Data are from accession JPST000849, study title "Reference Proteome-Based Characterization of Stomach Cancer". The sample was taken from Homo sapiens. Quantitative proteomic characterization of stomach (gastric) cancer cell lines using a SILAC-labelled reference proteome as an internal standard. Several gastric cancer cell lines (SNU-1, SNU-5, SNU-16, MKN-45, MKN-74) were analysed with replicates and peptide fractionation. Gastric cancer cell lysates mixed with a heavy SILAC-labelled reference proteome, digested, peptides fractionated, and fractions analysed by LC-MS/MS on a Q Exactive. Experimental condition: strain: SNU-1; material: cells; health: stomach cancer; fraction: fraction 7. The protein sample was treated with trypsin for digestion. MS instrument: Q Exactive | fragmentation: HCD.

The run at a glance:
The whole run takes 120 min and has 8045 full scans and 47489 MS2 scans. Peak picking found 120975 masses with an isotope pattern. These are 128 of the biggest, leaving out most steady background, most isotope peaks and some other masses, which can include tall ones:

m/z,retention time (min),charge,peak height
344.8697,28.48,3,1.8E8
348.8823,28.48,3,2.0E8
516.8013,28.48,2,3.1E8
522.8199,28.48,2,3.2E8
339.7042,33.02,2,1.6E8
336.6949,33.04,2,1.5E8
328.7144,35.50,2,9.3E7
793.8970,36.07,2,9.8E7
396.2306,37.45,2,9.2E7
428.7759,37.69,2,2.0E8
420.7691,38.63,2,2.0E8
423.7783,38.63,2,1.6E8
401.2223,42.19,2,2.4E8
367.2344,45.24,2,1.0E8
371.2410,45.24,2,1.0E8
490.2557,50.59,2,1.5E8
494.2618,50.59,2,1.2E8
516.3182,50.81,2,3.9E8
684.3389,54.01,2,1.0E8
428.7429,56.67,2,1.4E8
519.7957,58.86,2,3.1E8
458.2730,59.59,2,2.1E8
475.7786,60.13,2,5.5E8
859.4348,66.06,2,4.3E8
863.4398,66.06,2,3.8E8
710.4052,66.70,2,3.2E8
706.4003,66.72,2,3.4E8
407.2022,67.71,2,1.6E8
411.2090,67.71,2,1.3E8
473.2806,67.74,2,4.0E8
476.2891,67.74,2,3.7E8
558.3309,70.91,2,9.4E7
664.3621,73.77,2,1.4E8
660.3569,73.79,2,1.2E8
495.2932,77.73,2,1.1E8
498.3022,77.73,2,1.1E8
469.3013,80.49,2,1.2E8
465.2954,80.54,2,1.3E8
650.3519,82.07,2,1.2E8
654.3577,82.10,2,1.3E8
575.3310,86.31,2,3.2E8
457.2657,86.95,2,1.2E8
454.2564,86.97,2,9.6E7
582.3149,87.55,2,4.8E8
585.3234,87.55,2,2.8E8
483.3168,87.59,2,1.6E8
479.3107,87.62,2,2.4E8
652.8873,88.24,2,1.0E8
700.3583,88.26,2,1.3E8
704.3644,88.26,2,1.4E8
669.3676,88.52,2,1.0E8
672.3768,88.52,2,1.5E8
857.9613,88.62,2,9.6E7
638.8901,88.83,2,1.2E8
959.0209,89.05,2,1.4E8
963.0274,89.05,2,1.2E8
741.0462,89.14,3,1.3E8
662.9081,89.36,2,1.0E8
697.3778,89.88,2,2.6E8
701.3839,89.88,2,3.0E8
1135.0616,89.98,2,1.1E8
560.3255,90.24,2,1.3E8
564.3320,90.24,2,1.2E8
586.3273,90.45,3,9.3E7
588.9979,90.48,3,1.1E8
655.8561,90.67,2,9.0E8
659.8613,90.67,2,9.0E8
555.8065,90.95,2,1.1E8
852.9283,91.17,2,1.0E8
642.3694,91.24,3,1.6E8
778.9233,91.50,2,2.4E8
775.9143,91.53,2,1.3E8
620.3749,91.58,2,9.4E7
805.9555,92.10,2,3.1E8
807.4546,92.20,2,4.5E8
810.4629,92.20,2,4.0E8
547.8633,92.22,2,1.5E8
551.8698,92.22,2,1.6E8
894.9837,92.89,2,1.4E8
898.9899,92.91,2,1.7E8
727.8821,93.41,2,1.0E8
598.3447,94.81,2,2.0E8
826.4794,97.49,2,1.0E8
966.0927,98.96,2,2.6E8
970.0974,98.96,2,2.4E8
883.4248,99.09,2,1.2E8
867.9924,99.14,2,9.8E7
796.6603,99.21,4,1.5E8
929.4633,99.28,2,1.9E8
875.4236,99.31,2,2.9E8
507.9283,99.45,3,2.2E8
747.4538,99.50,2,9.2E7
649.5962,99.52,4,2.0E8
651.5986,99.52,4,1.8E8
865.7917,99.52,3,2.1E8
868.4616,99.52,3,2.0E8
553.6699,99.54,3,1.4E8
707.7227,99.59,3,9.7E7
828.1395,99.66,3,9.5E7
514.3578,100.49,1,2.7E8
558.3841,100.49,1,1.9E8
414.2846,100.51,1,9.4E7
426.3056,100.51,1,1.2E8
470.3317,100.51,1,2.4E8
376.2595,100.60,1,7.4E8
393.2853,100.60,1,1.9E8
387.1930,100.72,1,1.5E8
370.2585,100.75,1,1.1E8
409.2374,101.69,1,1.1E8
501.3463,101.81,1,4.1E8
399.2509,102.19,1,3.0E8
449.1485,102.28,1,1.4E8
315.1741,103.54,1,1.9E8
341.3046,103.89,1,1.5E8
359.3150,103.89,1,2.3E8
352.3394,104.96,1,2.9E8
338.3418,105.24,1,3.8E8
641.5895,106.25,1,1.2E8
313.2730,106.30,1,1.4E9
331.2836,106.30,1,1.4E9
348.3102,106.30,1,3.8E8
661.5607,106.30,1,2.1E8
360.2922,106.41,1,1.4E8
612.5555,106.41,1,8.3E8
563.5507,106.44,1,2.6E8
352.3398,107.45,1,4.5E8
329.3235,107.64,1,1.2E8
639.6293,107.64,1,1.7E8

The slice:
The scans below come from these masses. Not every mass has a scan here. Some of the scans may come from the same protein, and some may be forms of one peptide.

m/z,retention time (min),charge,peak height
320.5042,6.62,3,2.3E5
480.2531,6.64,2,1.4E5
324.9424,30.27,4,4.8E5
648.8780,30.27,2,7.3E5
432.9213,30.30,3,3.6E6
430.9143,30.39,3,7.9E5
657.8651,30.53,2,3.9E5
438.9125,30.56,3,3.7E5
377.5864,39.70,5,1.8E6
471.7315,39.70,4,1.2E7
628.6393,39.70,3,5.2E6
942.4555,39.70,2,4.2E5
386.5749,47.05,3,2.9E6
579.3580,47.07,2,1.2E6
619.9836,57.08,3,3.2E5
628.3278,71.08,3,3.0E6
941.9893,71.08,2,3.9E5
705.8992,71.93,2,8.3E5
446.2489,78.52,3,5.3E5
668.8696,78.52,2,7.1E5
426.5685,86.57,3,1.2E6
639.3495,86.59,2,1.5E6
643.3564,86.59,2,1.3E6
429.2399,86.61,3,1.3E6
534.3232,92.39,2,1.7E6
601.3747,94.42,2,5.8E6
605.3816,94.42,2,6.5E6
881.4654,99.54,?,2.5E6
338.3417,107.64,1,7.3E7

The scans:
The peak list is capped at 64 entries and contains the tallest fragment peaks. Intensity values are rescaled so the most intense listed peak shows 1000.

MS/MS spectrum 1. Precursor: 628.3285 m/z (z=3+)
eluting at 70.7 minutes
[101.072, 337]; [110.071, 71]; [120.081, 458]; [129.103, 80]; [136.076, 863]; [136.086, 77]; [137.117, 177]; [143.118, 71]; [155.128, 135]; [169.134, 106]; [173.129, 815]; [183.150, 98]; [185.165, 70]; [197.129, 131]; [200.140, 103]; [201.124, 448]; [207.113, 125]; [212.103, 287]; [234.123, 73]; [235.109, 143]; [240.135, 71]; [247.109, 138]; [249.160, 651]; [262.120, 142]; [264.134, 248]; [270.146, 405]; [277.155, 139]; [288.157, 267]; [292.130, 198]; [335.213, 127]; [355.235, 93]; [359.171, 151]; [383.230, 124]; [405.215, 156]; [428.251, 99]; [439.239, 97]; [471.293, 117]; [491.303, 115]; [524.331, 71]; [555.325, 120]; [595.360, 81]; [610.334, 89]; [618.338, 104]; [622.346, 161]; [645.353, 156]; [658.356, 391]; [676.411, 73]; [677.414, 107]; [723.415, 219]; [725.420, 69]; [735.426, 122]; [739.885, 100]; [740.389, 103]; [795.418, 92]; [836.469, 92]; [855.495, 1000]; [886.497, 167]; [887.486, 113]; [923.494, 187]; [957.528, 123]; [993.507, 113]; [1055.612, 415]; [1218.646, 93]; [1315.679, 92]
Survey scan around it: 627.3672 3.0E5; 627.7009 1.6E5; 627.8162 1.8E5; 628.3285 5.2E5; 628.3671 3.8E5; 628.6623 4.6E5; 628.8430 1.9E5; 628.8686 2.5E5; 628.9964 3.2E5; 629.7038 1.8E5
Ions assigned: y1+ (155.128), y5+ (524.331), y6+ (595.360), y9+ (886.497), y10+ (957.528), y12+ (1218.646), y13+ (1315.679), y13++ (658.356), y14++ (739.885), b2+ (277.155), b3+ (405.215), y1-H2O+ (137.117), a2+ (249.160), internal PNF (359.171), Imm-Q (101.072), Imm-H (110.071), Imm-F (120.081), Imm-Y (136.076), y14++ iso1 (740.389)
Top hit: LYQYPNFAGPHAALANK(+8.01) 0.99
Protein: Eukaryotic translation initiation factor 2A (EIF2A, Q9BY44)

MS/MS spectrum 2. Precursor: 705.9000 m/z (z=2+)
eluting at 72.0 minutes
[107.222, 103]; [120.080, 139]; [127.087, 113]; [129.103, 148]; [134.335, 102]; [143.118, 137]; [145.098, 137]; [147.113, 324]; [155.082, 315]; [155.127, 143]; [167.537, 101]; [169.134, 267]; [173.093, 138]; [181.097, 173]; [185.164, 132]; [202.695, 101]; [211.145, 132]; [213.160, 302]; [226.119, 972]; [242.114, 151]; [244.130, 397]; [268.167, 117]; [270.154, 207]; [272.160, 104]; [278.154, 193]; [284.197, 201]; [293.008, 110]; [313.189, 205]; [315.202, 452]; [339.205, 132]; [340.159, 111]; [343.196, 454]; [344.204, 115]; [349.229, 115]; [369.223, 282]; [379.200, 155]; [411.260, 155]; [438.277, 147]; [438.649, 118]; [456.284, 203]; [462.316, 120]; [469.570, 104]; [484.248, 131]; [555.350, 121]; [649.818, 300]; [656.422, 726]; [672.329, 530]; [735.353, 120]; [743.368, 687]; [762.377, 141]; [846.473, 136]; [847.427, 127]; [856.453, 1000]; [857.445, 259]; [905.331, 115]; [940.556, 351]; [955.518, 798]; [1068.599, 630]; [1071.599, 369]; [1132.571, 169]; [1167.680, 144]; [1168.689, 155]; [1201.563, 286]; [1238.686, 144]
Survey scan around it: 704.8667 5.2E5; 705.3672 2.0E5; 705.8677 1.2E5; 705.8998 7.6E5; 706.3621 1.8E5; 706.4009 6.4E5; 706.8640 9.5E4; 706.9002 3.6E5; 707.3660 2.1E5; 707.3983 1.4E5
Ions assigned: y1+ (155.127), y2+ (270.154), y3+ (369.223), y4+ (484.248), y6+ (672.329), y7+ (743.368), y8+ (856.453), y9+ (955.518), y10+ (1068.599), y11+ (1167.680), b2+ (173.093), b3+ (244.130), b4+ (343.196), b5+ (456.284), b6+ (555.350), b2-H2O+ (155.082), b3-H2O+ (226.119), b5-H2O+ (438.277), a2+ (145.098), a4+ (315.202), internal VL-CO (185.164), internal VL (213.160), internal TAV (272.160), internal AVL (284.197), y11+ iso1 (1168.689)
Top hit: ATAVLVIASTDVDK(+8.01) 0.99
Protein: Eukaryotic translation initiation factor 2A (EIF2A, Q9BY44)

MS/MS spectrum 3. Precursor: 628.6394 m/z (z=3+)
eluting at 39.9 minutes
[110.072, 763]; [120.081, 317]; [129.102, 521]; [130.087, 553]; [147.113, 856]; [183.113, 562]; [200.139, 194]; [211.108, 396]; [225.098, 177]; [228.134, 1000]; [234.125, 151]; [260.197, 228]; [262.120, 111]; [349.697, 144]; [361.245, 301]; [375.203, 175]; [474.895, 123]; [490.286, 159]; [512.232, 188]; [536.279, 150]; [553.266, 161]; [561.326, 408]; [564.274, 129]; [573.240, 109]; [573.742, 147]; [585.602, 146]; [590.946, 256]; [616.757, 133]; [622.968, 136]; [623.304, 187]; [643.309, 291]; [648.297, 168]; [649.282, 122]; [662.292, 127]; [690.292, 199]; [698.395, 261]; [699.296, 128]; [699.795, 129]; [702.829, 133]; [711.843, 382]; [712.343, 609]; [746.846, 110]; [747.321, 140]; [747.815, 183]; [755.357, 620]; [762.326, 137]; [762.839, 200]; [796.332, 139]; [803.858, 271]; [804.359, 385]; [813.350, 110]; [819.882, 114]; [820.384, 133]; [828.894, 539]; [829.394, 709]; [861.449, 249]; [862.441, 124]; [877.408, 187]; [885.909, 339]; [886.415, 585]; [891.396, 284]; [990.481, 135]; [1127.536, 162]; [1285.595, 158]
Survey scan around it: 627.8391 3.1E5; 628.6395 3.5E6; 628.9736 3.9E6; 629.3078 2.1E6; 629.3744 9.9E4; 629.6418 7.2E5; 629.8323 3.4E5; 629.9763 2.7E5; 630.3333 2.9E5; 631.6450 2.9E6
Ions assigned: y1+ (147.113), y2+ (260.197), y3+ (361.245), y4+ (490.286), y5+ (561.326), y6+ (698.395), y6++ (349.697), y7+ (861.449), y8+ (990.481), y9+ (1127.536), y9++ (564.274), y11+ (1285.595), y11++ (643.309), y12++ (711.843), y13++ (755.357), y14++ (828.894), y15++ (885.909), y15+++ (590.946), b2+ (228.134), b3+ (375.203), b9++ (512.232), b11++ (662.292), b13++ (762.326), y1-H2O+ (129.102), y1-NH3+ (130.087), y12-H2O++ (702.829), y13-NH3++ (746.846), y14-H2O++ (819.882), y14-NH3++ (820.384), b2-NH3+ (211.108), b8-NH3+ (877.408), b14-H2O++ (803.858), b14-NH3++ (804.359), a2+ (200.139), parent-NH3+++ (622.968), internal SH (225.098), internal NF-CO (234.125), internal NF (262.120), Imm-H (110.072), Imm-F (120.081), parent-NH3+++ iso1 (623.304), y12++ iso1 (712.343), y14++ iso1 (829.394), y15++ iso1 (886.415)
Top hit: LNFSHGTHEYHAETIK 0.99
Protein: Pyruvate kinase PKM (PKM, P14618)

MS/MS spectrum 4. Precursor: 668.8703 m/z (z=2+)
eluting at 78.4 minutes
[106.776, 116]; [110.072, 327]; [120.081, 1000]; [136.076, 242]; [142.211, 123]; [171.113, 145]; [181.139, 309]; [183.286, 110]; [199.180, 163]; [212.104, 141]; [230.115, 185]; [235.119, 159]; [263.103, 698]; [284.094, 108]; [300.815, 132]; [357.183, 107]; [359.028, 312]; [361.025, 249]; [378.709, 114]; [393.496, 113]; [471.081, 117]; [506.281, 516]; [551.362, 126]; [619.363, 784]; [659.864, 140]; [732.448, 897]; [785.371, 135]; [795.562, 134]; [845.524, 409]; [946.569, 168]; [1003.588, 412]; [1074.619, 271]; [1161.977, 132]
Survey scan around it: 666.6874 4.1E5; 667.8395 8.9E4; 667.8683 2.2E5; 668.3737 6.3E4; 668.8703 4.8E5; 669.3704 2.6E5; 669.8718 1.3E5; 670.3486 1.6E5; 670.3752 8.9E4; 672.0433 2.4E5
Ions assigned: y1+ (181.139), y4+ (506.281), y5+ (619.363), y6+ (732.448), y7+ (845.524), y8+ (946.569), y9+ (1003.588), y10+ (1074.619), b2+ (263.103), parent-H2O++ (659.864), internal AGT-H2O (212.104), internal AGT (230.115), Imm-H (110.072), Imm-F (120.081)
Top hit: FDAGTLLLSTHR(+6.02) 0.99
Protein: Vacuolar protein-sorting-associated protein 36 (VPS36, Q86VN1)

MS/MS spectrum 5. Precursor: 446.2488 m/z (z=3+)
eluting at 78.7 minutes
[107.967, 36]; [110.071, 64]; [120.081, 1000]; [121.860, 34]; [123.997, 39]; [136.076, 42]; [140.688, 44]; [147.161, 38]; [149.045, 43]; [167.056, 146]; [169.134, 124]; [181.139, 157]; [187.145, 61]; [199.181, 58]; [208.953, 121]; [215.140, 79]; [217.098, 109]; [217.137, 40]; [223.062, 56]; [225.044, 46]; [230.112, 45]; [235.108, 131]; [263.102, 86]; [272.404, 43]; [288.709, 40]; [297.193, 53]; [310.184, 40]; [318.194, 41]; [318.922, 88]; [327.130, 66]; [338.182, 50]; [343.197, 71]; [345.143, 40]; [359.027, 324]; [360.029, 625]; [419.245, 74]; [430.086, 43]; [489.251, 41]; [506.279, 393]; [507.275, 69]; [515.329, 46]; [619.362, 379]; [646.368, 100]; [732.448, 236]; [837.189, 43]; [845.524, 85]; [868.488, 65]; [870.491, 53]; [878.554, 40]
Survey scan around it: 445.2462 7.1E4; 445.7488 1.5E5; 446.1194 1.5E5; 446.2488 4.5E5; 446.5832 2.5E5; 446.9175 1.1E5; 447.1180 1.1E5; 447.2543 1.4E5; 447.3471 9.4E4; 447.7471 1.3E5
The same neutral mass as scan 4, in a different charge state and at about the same time. The peaks in common include scan 4's b2+, y1+, y4+, y5+, y6+ and y7+.
Ions assigned: y1+ (181.139), y2+ (318.194), y3+ (419.245), y4+ (506.279), y5+ (619.362), y5++ (310.184), y6+ (732.448), y7+ (845.524), b2+ (263.102), y4-NH3+ (489.251), a2+ (235.108), internal TL-CO (187.145), internal TL (215.140), internal AGT (230.112), internal AGTL (343.197), internal DAGT (345.143), Imm-H (110.071), Imm-F (120.081)
Top hit: FDAGTLLLSTHR(+6.02) 0.99
Protein: Vacuolar protein-sorting-associated protein 36 (VPS36, Q86VN1)

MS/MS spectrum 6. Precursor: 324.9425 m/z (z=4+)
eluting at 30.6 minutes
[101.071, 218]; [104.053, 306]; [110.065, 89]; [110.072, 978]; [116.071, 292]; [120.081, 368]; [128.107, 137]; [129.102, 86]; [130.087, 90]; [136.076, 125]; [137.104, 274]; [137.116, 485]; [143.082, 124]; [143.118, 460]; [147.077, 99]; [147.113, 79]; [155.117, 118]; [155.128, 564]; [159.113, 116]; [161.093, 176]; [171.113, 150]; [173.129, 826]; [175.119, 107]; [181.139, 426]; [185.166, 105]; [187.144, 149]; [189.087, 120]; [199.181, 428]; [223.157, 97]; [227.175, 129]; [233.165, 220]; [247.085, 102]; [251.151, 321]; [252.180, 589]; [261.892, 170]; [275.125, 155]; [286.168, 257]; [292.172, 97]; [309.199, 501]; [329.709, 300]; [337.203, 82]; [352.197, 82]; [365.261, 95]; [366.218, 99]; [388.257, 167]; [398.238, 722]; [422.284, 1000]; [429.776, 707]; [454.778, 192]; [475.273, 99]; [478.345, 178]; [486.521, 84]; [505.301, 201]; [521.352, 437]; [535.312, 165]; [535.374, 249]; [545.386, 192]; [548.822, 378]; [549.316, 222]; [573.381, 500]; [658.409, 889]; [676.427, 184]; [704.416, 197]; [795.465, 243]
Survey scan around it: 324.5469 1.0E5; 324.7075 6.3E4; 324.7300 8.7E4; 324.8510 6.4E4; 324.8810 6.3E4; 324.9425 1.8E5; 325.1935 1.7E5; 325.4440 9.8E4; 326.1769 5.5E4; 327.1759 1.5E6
Ions assigned: y1+ (181.139), y2+ (309.199), y3+ (422.284), y4+ (521.352), y5+ (658.409), y5++ (329.709), y6+ (795.465), y6++ (398.238), y7++ (454.778), y8++ (505.301), y8+++ (337.203), y9++ (548.822), y9+++ (366.218), y2-NH3+ (292.172), a2+ (173.129), internal ST-CO (161.093), internal ST (189.087), internal LH-CO (223.157), internal LH (251.151), internal HH (275.125), internal TLH (352.197), Imm-Q (101.071), Imm-H (110.072)
Top hit: TVSTLHHVLQR(+6.02) 0.99
Protein: Pyridoxal kinase (PDXK, O00764)

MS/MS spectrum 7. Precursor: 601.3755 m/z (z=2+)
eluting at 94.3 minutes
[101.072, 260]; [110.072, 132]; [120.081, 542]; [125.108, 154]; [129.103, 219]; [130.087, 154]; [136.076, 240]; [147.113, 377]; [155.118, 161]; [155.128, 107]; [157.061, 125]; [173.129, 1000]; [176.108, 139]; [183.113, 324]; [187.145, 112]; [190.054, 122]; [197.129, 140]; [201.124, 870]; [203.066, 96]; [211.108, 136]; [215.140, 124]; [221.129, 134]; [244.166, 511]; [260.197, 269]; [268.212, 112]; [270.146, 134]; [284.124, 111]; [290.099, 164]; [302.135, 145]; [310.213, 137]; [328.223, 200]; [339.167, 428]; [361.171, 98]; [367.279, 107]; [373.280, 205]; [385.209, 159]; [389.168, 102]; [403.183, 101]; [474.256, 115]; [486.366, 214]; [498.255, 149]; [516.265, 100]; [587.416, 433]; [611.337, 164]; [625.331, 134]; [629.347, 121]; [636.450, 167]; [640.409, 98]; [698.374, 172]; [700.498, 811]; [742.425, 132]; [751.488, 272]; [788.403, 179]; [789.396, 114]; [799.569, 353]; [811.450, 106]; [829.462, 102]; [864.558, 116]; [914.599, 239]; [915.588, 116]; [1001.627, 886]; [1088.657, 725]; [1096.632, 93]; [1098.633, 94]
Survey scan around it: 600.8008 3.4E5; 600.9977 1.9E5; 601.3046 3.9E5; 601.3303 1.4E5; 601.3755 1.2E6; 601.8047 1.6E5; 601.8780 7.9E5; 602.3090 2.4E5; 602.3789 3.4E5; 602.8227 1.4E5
Ions assigned: y1+ (147.113), y2+ (260.197), y3+ (373.280), y4+ (486.366), y5+ (587.416), y6+ (700.498), y7+ (799.569), y8+ (914.599), y9+ (1001.627), y10+ (1088.657), b2+ (201.124), b4+ (403.183), b8+ (829.462), y1-H2O+ (129.103), y1-NH3+ (130.087), b2-H2O+ (183.113), b3-H2O+ (270.146), b7-H2O+ (698.374), b8-H2O+ (811.450), a2+ (173.129), internal LT-CO (187.145), internal LT-H2O (197.129), internal SD (203.066), internal LT (215.140), internal SDV-H2O (284.124), internal SSD (290.099), internal SDV (302.135), internal LTL-H2O (310.213), internal LTL (328.223), internal SSDV (389.168)
Top hit: LSSDVLTLLIK 0.99
Protein: Lon protease homolog, mitochondrial (LONP1, P36776)

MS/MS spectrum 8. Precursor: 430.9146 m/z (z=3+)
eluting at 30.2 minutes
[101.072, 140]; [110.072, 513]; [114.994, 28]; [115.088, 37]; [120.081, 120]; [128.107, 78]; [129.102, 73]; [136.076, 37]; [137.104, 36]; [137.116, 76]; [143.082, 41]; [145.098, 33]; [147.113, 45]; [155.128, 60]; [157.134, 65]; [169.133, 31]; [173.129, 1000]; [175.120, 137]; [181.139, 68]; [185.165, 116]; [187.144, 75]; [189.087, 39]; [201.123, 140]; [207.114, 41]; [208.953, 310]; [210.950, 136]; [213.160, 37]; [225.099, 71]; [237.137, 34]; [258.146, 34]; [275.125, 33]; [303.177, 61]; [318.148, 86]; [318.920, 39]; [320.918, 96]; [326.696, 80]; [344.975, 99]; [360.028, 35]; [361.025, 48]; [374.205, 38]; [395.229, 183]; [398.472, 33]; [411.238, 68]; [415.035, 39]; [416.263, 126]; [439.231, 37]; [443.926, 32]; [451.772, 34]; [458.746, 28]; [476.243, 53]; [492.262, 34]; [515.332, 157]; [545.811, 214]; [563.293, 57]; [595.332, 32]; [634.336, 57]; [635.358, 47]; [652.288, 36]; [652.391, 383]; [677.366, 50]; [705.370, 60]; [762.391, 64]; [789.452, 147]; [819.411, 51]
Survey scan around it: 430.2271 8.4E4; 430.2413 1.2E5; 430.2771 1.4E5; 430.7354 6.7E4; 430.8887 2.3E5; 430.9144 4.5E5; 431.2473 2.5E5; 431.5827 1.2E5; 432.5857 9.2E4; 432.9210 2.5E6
Against scan 6, the neutral mass is about 6.02 Da lighter. Shifted by that mass: that scan's y1+ to 175.120, y2+ to 303.177, y3+ to 416.263, y4+ to 515.332, y5+ to 652.391.
Ions assigned: y1+ (175.120), y2+ (303.177), y3+ (416.263), y4+ (515.332), y5+ (652.391), y5++ (326.696), y6+ (789.452), y6++ (395.229), y7++ (451.772), y9++ (545.811), b2+ (201.123), y5-NH3+ (635.358), a2+ (173.129), internal VL-CO (185.165), internal ST (189.087), internal VL (213.160), internal HV (237.137), internal HH (275.125), internal STLH (439.231), Imm-Q (101.072), Imm-H (110.072)
Top hit: TVSTLHHVLQR 0.99
Protein: Pyridoxal kinase (PDXK, O00764)

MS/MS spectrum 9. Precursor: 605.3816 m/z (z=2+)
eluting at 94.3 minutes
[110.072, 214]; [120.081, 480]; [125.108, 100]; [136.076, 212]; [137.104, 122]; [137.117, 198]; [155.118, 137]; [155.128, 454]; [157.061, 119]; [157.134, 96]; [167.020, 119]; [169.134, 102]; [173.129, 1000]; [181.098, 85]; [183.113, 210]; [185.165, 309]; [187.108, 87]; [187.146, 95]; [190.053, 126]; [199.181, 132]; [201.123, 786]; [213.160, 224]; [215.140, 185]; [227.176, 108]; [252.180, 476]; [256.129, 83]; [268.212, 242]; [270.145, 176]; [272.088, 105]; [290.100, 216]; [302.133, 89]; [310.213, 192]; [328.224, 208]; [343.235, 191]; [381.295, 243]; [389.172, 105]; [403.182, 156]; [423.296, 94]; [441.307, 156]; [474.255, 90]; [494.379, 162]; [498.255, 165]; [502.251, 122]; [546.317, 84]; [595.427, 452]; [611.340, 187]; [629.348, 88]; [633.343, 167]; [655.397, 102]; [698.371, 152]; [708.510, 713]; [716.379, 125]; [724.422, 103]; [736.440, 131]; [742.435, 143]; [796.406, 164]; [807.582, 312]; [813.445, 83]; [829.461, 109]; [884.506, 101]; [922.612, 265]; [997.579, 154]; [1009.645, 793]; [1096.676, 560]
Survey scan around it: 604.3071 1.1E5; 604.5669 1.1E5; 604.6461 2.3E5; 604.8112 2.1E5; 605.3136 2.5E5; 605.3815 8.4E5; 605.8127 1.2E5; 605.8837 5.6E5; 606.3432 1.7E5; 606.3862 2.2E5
Compared with scan 7, the neutral mass is about 8.01 Da heavier. Shared peaks include scan 7's b2+, b4+ and b8+. Moved by the same mass: scan 7's y1+ to 155.128, y2+ to 268.212, y3+ to 381.295, y4+ to 494.379, y5+ to 595.427.
Ions assigned: y1+ (155.128), y2+ (268.212), y3+ (381.295), y4+ (494.379), y5+ (595.427), y6+ (708.510), y7+ (807.582), y8+ (922.612), y9+ (1009.645), y10+ (1096.676), b2+ (201.123), b4+ (403.182), b5+ (502.251), b7+ (716.379), b8+ (829.461), y1-H2O+ (137.117), b2-H2O+ (183.113), b3-H2O+ (270.145), b7-H2O+ (698.371), a2+ (173.129), a5+ (474.255), internal VL-CO (185.165), internal LT-CO (187.146), internal LL-CO (199.181), internal VL (213.160), internal LT (215.140), internal LL (227.176), internal SSD-H2O (272.088), internal SSD (290.100), internal SDV (302.133), internal LTL-H2O (310.213), internal LTL (328.224), internal LTLL (441.307)
Top hit: LSSDVLTLLIK(+8.01) 0.99
Protein: Lon protease homolog, mitochondrial (LONP1, P36776)

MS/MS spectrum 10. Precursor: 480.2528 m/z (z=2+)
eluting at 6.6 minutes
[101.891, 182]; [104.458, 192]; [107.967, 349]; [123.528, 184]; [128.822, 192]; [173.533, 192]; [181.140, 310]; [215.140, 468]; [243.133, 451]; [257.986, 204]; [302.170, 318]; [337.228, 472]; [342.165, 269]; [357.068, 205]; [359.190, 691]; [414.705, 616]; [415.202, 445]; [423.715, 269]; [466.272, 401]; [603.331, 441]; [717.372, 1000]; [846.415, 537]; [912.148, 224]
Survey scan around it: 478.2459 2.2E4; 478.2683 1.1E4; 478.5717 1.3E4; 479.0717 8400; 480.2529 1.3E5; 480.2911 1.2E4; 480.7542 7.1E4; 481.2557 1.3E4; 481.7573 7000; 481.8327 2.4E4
Ions assigned: y1+ (181.140), y3+ (337.228), y4+ (466.272), y5+ (603.331), y5++ (302.170), y6+ (717.372), y6++ (359.190), y7+ (846.415), y7++ (423.715), b2+ (243.133), y7-H2O++ (414.705), y7-NH3++ (415.202), a2+ (215.140)
Top hit: IENHEGVR(+6.02) 0.99
Protein: Pyruvate kinase PKM (PKM, P14618)

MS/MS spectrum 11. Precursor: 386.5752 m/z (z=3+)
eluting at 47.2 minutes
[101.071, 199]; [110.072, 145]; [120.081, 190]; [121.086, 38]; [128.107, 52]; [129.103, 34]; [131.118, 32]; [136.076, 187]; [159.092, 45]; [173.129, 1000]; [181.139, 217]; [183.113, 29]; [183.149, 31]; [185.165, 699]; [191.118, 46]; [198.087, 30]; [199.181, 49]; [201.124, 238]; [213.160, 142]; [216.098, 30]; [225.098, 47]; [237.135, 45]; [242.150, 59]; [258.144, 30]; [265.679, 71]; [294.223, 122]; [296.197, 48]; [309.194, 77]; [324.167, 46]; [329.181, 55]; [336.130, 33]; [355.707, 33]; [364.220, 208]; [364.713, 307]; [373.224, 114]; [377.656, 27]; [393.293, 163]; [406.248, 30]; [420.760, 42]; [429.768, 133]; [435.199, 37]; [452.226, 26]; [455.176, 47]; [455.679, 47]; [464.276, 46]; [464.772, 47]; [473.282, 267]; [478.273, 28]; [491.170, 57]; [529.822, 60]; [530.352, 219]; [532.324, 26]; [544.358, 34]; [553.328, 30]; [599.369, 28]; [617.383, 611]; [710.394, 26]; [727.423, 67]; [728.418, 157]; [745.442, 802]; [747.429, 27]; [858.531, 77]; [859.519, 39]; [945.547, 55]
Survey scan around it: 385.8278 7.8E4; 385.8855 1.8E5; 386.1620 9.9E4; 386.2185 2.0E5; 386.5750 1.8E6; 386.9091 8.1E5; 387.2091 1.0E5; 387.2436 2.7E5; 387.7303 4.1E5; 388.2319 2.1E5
Ions assigned: y1+ (181.139), y2+ (294.223), y3+ (393.293), y4+ (530.352), y4++ (265.679), y5+ (617.383), y5++ (309.194), y6+ (745.442), y6++ (373.224), y7+ (858.531), y7++ (429.768), y8++ (473.282), y9++ (529.822), b2+ (213.160), y5-H2O+ (599.369), y6-H2O+ (727.423), y6-NH3+ (728.418), y6-H2O++ (364.220), y6-NH3++ (364.713), y7-H2O++ (420.760), y8-H2O++ (464.276), y8-NH3++ (464.772), a2+ (185.165), internal LS-CO (173.129), internal LS-H2O (183.113), internal QS-H2O (198.087), internal LS (201.124), internal QS (216.098), internal SH (225.098), internal HV (237.135), internal IQ (242.150), internal SHV (324.167), internal SIQ (329.181), internal QSHV (452.226), Imm-Q (101.071), Imm-H (110.072)
Top hit: VLSIQSHVIR(+6.02) 0.99
Protein: Pyridoxal kinase (PDXK, O00764)

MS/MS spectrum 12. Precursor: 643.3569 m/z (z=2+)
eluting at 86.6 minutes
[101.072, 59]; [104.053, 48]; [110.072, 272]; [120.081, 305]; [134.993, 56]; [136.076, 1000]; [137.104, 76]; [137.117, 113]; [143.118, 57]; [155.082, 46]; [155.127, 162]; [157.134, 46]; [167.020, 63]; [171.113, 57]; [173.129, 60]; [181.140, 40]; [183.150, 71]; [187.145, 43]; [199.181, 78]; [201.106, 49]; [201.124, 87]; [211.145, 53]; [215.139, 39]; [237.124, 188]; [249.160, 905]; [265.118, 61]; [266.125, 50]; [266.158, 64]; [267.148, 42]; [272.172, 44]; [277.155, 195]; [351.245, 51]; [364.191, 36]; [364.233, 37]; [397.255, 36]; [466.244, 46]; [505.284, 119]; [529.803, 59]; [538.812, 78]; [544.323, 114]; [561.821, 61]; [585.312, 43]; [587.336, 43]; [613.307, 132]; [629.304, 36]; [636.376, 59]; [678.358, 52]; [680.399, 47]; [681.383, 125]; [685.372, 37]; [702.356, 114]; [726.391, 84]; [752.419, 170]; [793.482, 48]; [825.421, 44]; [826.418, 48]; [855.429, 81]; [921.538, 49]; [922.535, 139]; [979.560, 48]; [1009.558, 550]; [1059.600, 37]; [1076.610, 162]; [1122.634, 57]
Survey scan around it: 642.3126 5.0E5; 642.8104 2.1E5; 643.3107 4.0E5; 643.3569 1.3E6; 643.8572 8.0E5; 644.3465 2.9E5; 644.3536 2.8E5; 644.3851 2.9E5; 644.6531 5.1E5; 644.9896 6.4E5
Ions assigned: y1+ (155.127), y3+ (397.255), y4+ (544.323), y5+ (681.383), y6+ (752.419), y9+ (1009.558), y9++ (505.284), y10+ (1122.634), y10++ (561.821), b2+ (277.155), b3+ (364.191), y1-H2O+ (137.117), y2-H2O+ (266.158), a2+ (249.160), internal GI-CO (143.118), internal GI (171.113), internal LS-CO (173.129), internal LS (201.124), Imm-H (110.072), Imm-F (120.081), Imm-Y (136.076)
Top hit: YLSGIAHFLEK(+8.01) 0.99
Protein: Mitochondrial-processing peptidase subunit alpha (PMPCA, Q10713)

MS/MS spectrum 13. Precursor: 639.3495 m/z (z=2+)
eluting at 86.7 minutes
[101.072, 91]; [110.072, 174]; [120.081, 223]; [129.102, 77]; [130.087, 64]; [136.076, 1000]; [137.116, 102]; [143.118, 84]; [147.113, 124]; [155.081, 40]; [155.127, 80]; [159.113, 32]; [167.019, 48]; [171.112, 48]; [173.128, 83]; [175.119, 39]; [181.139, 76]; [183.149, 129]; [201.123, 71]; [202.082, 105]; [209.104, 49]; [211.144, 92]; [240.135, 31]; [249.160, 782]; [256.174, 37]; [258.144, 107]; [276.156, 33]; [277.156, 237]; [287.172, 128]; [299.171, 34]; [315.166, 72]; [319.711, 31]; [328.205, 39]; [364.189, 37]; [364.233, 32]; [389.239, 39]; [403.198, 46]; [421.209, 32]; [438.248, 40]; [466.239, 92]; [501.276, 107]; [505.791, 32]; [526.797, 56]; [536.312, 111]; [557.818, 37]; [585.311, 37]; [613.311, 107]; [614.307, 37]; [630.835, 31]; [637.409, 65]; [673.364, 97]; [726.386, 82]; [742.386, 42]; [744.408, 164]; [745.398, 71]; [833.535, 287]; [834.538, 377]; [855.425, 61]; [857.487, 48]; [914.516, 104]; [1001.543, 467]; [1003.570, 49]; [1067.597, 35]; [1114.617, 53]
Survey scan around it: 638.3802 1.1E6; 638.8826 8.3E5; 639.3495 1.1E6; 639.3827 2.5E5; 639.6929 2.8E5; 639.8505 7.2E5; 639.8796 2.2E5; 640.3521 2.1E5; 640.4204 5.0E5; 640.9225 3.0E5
Relative to scan 12, the neutral mass is about 8.01 Da lighter. Recurring here: scan 12's b2+ and b3+. Shifted by that mass: that scan's y1+ to 147.113, y3+ to 389.239, y4+ to 536.312, y5+ to 673.364, y6+ to 744.408.
Ions assigned: y1+ (147.113), y2+ (276.156), y3+ (389.239), y4+ (536.312), y5+ (673.364), y6+ (744.408), y7+ (857.487), y8+ (914.516), y9+ (1001.543), y9++ (501.276), y10+ (1114.617), y10++ (557.818), b2+ (277.156), b3+ (364.189), b4+ (421.209), b7+ (742.386), y1-H2O+ (129.102), y1-NH3+ (130.087), y2-H2O+ (258.144), y6-H2O+ (726.386), b4-H2O+ (403.198), a2+ (249.160), parent-NH3++ (630.835), internal GI-CO (143.118), internal GI (171.112), internal LS-CO (173.128), internal LS (201.123), internal AH (209.104), Imm-H (110.072), Imm-F (120.081), Imm-Y (136.076)
Top hit: YLSGIAHFLEK 0.99
Protein: Mitochondrial-processing peptidase subunit alpha (PMPCA, Q10713)

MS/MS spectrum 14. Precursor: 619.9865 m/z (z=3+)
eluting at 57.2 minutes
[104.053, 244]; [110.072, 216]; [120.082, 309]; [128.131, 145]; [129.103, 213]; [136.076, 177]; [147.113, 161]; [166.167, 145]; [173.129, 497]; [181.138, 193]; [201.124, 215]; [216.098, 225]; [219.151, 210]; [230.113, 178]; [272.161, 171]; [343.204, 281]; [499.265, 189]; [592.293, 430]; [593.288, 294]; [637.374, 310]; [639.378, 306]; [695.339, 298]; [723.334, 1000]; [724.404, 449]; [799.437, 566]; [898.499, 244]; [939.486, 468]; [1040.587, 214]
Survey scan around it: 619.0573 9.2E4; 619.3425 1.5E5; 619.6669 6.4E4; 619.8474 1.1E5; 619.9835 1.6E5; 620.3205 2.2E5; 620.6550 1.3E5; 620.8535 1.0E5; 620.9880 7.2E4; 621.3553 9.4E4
Ions assigned: y1+ (181.138), y5+ (637.374), y6+ (724.404), y8+ (939.486), b4+ (592.293), b5+ (723.334), a5+ (695.339), Imm-M (104.053)
Top hit: R(+6.02)WENMPVSQSLQTNR(+6.02) 0.90
Protein: Vacuolar protein-sorting-associated protein 36 (VPS36, Q86VN1)

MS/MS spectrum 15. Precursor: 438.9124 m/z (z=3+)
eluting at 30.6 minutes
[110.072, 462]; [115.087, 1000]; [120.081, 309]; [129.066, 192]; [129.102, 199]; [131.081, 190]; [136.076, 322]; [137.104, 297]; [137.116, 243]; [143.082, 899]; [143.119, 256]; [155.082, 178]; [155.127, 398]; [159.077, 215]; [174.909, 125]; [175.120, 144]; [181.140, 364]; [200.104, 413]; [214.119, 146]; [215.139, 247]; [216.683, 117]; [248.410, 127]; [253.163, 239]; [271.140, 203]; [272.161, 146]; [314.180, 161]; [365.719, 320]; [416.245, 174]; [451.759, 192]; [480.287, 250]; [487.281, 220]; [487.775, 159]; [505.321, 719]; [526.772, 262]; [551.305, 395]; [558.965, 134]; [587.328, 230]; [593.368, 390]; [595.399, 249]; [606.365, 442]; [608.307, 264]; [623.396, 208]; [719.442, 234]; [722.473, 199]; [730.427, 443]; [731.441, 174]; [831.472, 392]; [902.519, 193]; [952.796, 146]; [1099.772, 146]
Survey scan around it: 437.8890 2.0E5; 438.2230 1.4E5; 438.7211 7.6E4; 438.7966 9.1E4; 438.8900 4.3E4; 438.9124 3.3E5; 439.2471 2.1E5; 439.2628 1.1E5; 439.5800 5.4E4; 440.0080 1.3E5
Ions assigned: y1+ (181.140), y4+ (480.287), y5+ (593.368), y6+ (730.427), y6++ (365.719), y7+ (831.472), y7++ (416.245), y8+ (902.519), y8++ (451.759), y9++ (487.281), y11++ (551.305), b2+ (143.082), b3+ (214.119), b4+ (271.140), a2+ (115.087), internal AG (129.066), internal AAG (200.104), Imm-H (110.072)
Top hit: AAAGAAATHLEVAR(+6.02) 0.99
Protein: GPI-anchor transamidase component PIGS (PIGS, Q96S52)

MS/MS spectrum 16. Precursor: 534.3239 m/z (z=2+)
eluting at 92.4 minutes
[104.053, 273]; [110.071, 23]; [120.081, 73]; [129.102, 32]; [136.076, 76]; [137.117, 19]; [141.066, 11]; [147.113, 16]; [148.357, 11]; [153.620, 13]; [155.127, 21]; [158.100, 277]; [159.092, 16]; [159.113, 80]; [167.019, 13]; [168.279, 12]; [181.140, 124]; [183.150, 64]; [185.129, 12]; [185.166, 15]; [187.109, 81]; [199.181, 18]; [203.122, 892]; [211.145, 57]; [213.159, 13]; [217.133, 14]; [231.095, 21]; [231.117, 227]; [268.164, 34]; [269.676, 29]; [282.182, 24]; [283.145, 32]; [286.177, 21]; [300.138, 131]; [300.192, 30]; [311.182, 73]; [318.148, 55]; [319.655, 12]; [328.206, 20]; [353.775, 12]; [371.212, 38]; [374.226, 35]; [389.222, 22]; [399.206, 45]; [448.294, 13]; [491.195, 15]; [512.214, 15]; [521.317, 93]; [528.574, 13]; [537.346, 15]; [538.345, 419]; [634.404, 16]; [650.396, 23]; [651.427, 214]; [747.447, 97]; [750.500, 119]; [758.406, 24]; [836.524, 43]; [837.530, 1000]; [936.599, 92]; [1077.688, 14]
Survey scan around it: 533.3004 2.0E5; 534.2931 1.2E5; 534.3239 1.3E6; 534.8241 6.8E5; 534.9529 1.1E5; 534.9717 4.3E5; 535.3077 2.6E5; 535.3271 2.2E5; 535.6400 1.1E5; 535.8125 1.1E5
Ions assigned: y1+ (181.140), y2+ (328.206), y4+ (538.345), y4++ (269.676), y5+ (651.427), y6+ (750.500), y7+ (837.530), y8+ (936.599), b2+ (231.117), b3+ (318.148), y2-NH3+ (311.182), y4-NH3+ (521.317), y5-NH3+ (634.404), b3-H2O+ (300.138), b4-H2O+ (399.206), a2+ (203.122), internal VS-CO (159.113), internal LP-CO (183.150), internal VL-CO (185.166), internal VS (187.109), internal LP (211.145), internal VL (213.159), internal VSV-H2O (268.164), internal SVL-H2O (282.182), internal VSV (286.177), internal SVL (300.192), Imm-M (104.053), Imm-F (120.081)
Top hit: MVSVLPIFR(+6.02) 0.99
Protein: NHL repeat-containing protein 2 (NHLRC2, Q8NBF2)

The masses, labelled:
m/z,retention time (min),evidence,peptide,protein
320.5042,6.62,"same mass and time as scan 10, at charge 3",IENHEGVR(+6.02),PKM
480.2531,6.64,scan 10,IENHEGVR(+6.02),PKM
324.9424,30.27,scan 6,TVSTLHHVLQR(+6.02),PDXK
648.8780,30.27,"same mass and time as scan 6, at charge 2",TVSTLHHVLQR(+6.02),PDXK
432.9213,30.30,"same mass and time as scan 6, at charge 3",TVSTLHHVLQR(+6.02),PDXK
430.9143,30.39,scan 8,TVSTLHHVLQR,PDXK
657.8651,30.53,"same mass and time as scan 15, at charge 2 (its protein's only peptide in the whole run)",AAAGAAATHLEVAR(+6.02),PIGS (rests on one peptide)
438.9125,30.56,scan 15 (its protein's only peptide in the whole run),AAAGAAATHLEVAR(+6.02),PIGS (rests on one peptide)
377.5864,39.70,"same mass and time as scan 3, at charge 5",LNFSHGTHEYHAETIK,PKM
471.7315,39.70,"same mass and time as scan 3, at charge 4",LNFSHGTHEYHAETIK,PKM
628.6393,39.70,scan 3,LNFSHGTHEYHAETIK,PKM
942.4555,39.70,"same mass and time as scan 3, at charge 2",LNFSHGTHEYHAETIK,PKM
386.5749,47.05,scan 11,VLSIQSHVIR(+6.02),PDXK
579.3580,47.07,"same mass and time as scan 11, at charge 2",VLSIQSHVIR(+6.02),PDXK
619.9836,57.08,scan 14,R(+6.02)WENMPVSQSLQTNR(+6.02),VPS36
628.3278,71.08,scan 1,LYQYPNFAGPHAALANK(+8.01),EIF2A
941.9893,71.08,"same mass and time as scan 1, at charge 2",LYQYPNFAGPHAALANK(+8.01),EIF2A
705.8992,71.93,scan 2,ATAVLVIASTDVDK(+8.01),EIF2A
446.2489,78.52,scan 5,FDAGTLLLSTHR(+6.02),VPS36
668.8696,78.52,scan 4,FDAGTLLLSTHR(+6.02),VPS36
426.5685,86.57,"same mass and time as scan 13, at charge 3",YLSGIAHFLEK,PMPCA
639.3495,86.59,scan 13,YLSGIAHFLEK,PMPCA
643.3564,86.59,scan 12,YLSGIAHFLEK(+8.01),PMPCA
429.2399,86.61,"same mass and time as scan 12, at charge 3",YLSGIAHFLEK(+8.01),PMPCA
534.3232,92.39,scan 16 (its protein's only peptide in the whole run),MVSVLPIFR(+6.02),NHLRC2 (rests on one peptide)
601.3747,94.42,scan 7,LSSDVLTLLIK,LONP1
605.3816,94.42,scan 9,LSSDVLTLLIK(+8.01),LONP1
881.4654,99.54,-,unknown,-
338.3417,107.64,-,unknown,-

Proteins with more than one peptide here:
- Scans 1 and 2: 2 peptides of Eukaryotic translation initiation factor 2A (EIF2A, Q9BY44). These scans cover residues 200-216 and 232-245 of its 585 residues.
- Scans 3 and 10: 2 peptides of Pyruvate kinase PKM (PKM, P14618). These scans cover residues 74-89 and 271-278 of its 531 residues.
- Scans 4, 5 and 14: 2 peptides of Vacuolar protein-sorting-associated protein 36 (VPS36, Q86VN1). These scans cover residues 35-46 and 130-144 of its 386 residues.
- Scans 6, 8 and 11: 2 peptides of Pyridoxal kinase (PDXK, O00764). These scans cover residues 7-16 and 259-269 of its 312 residues.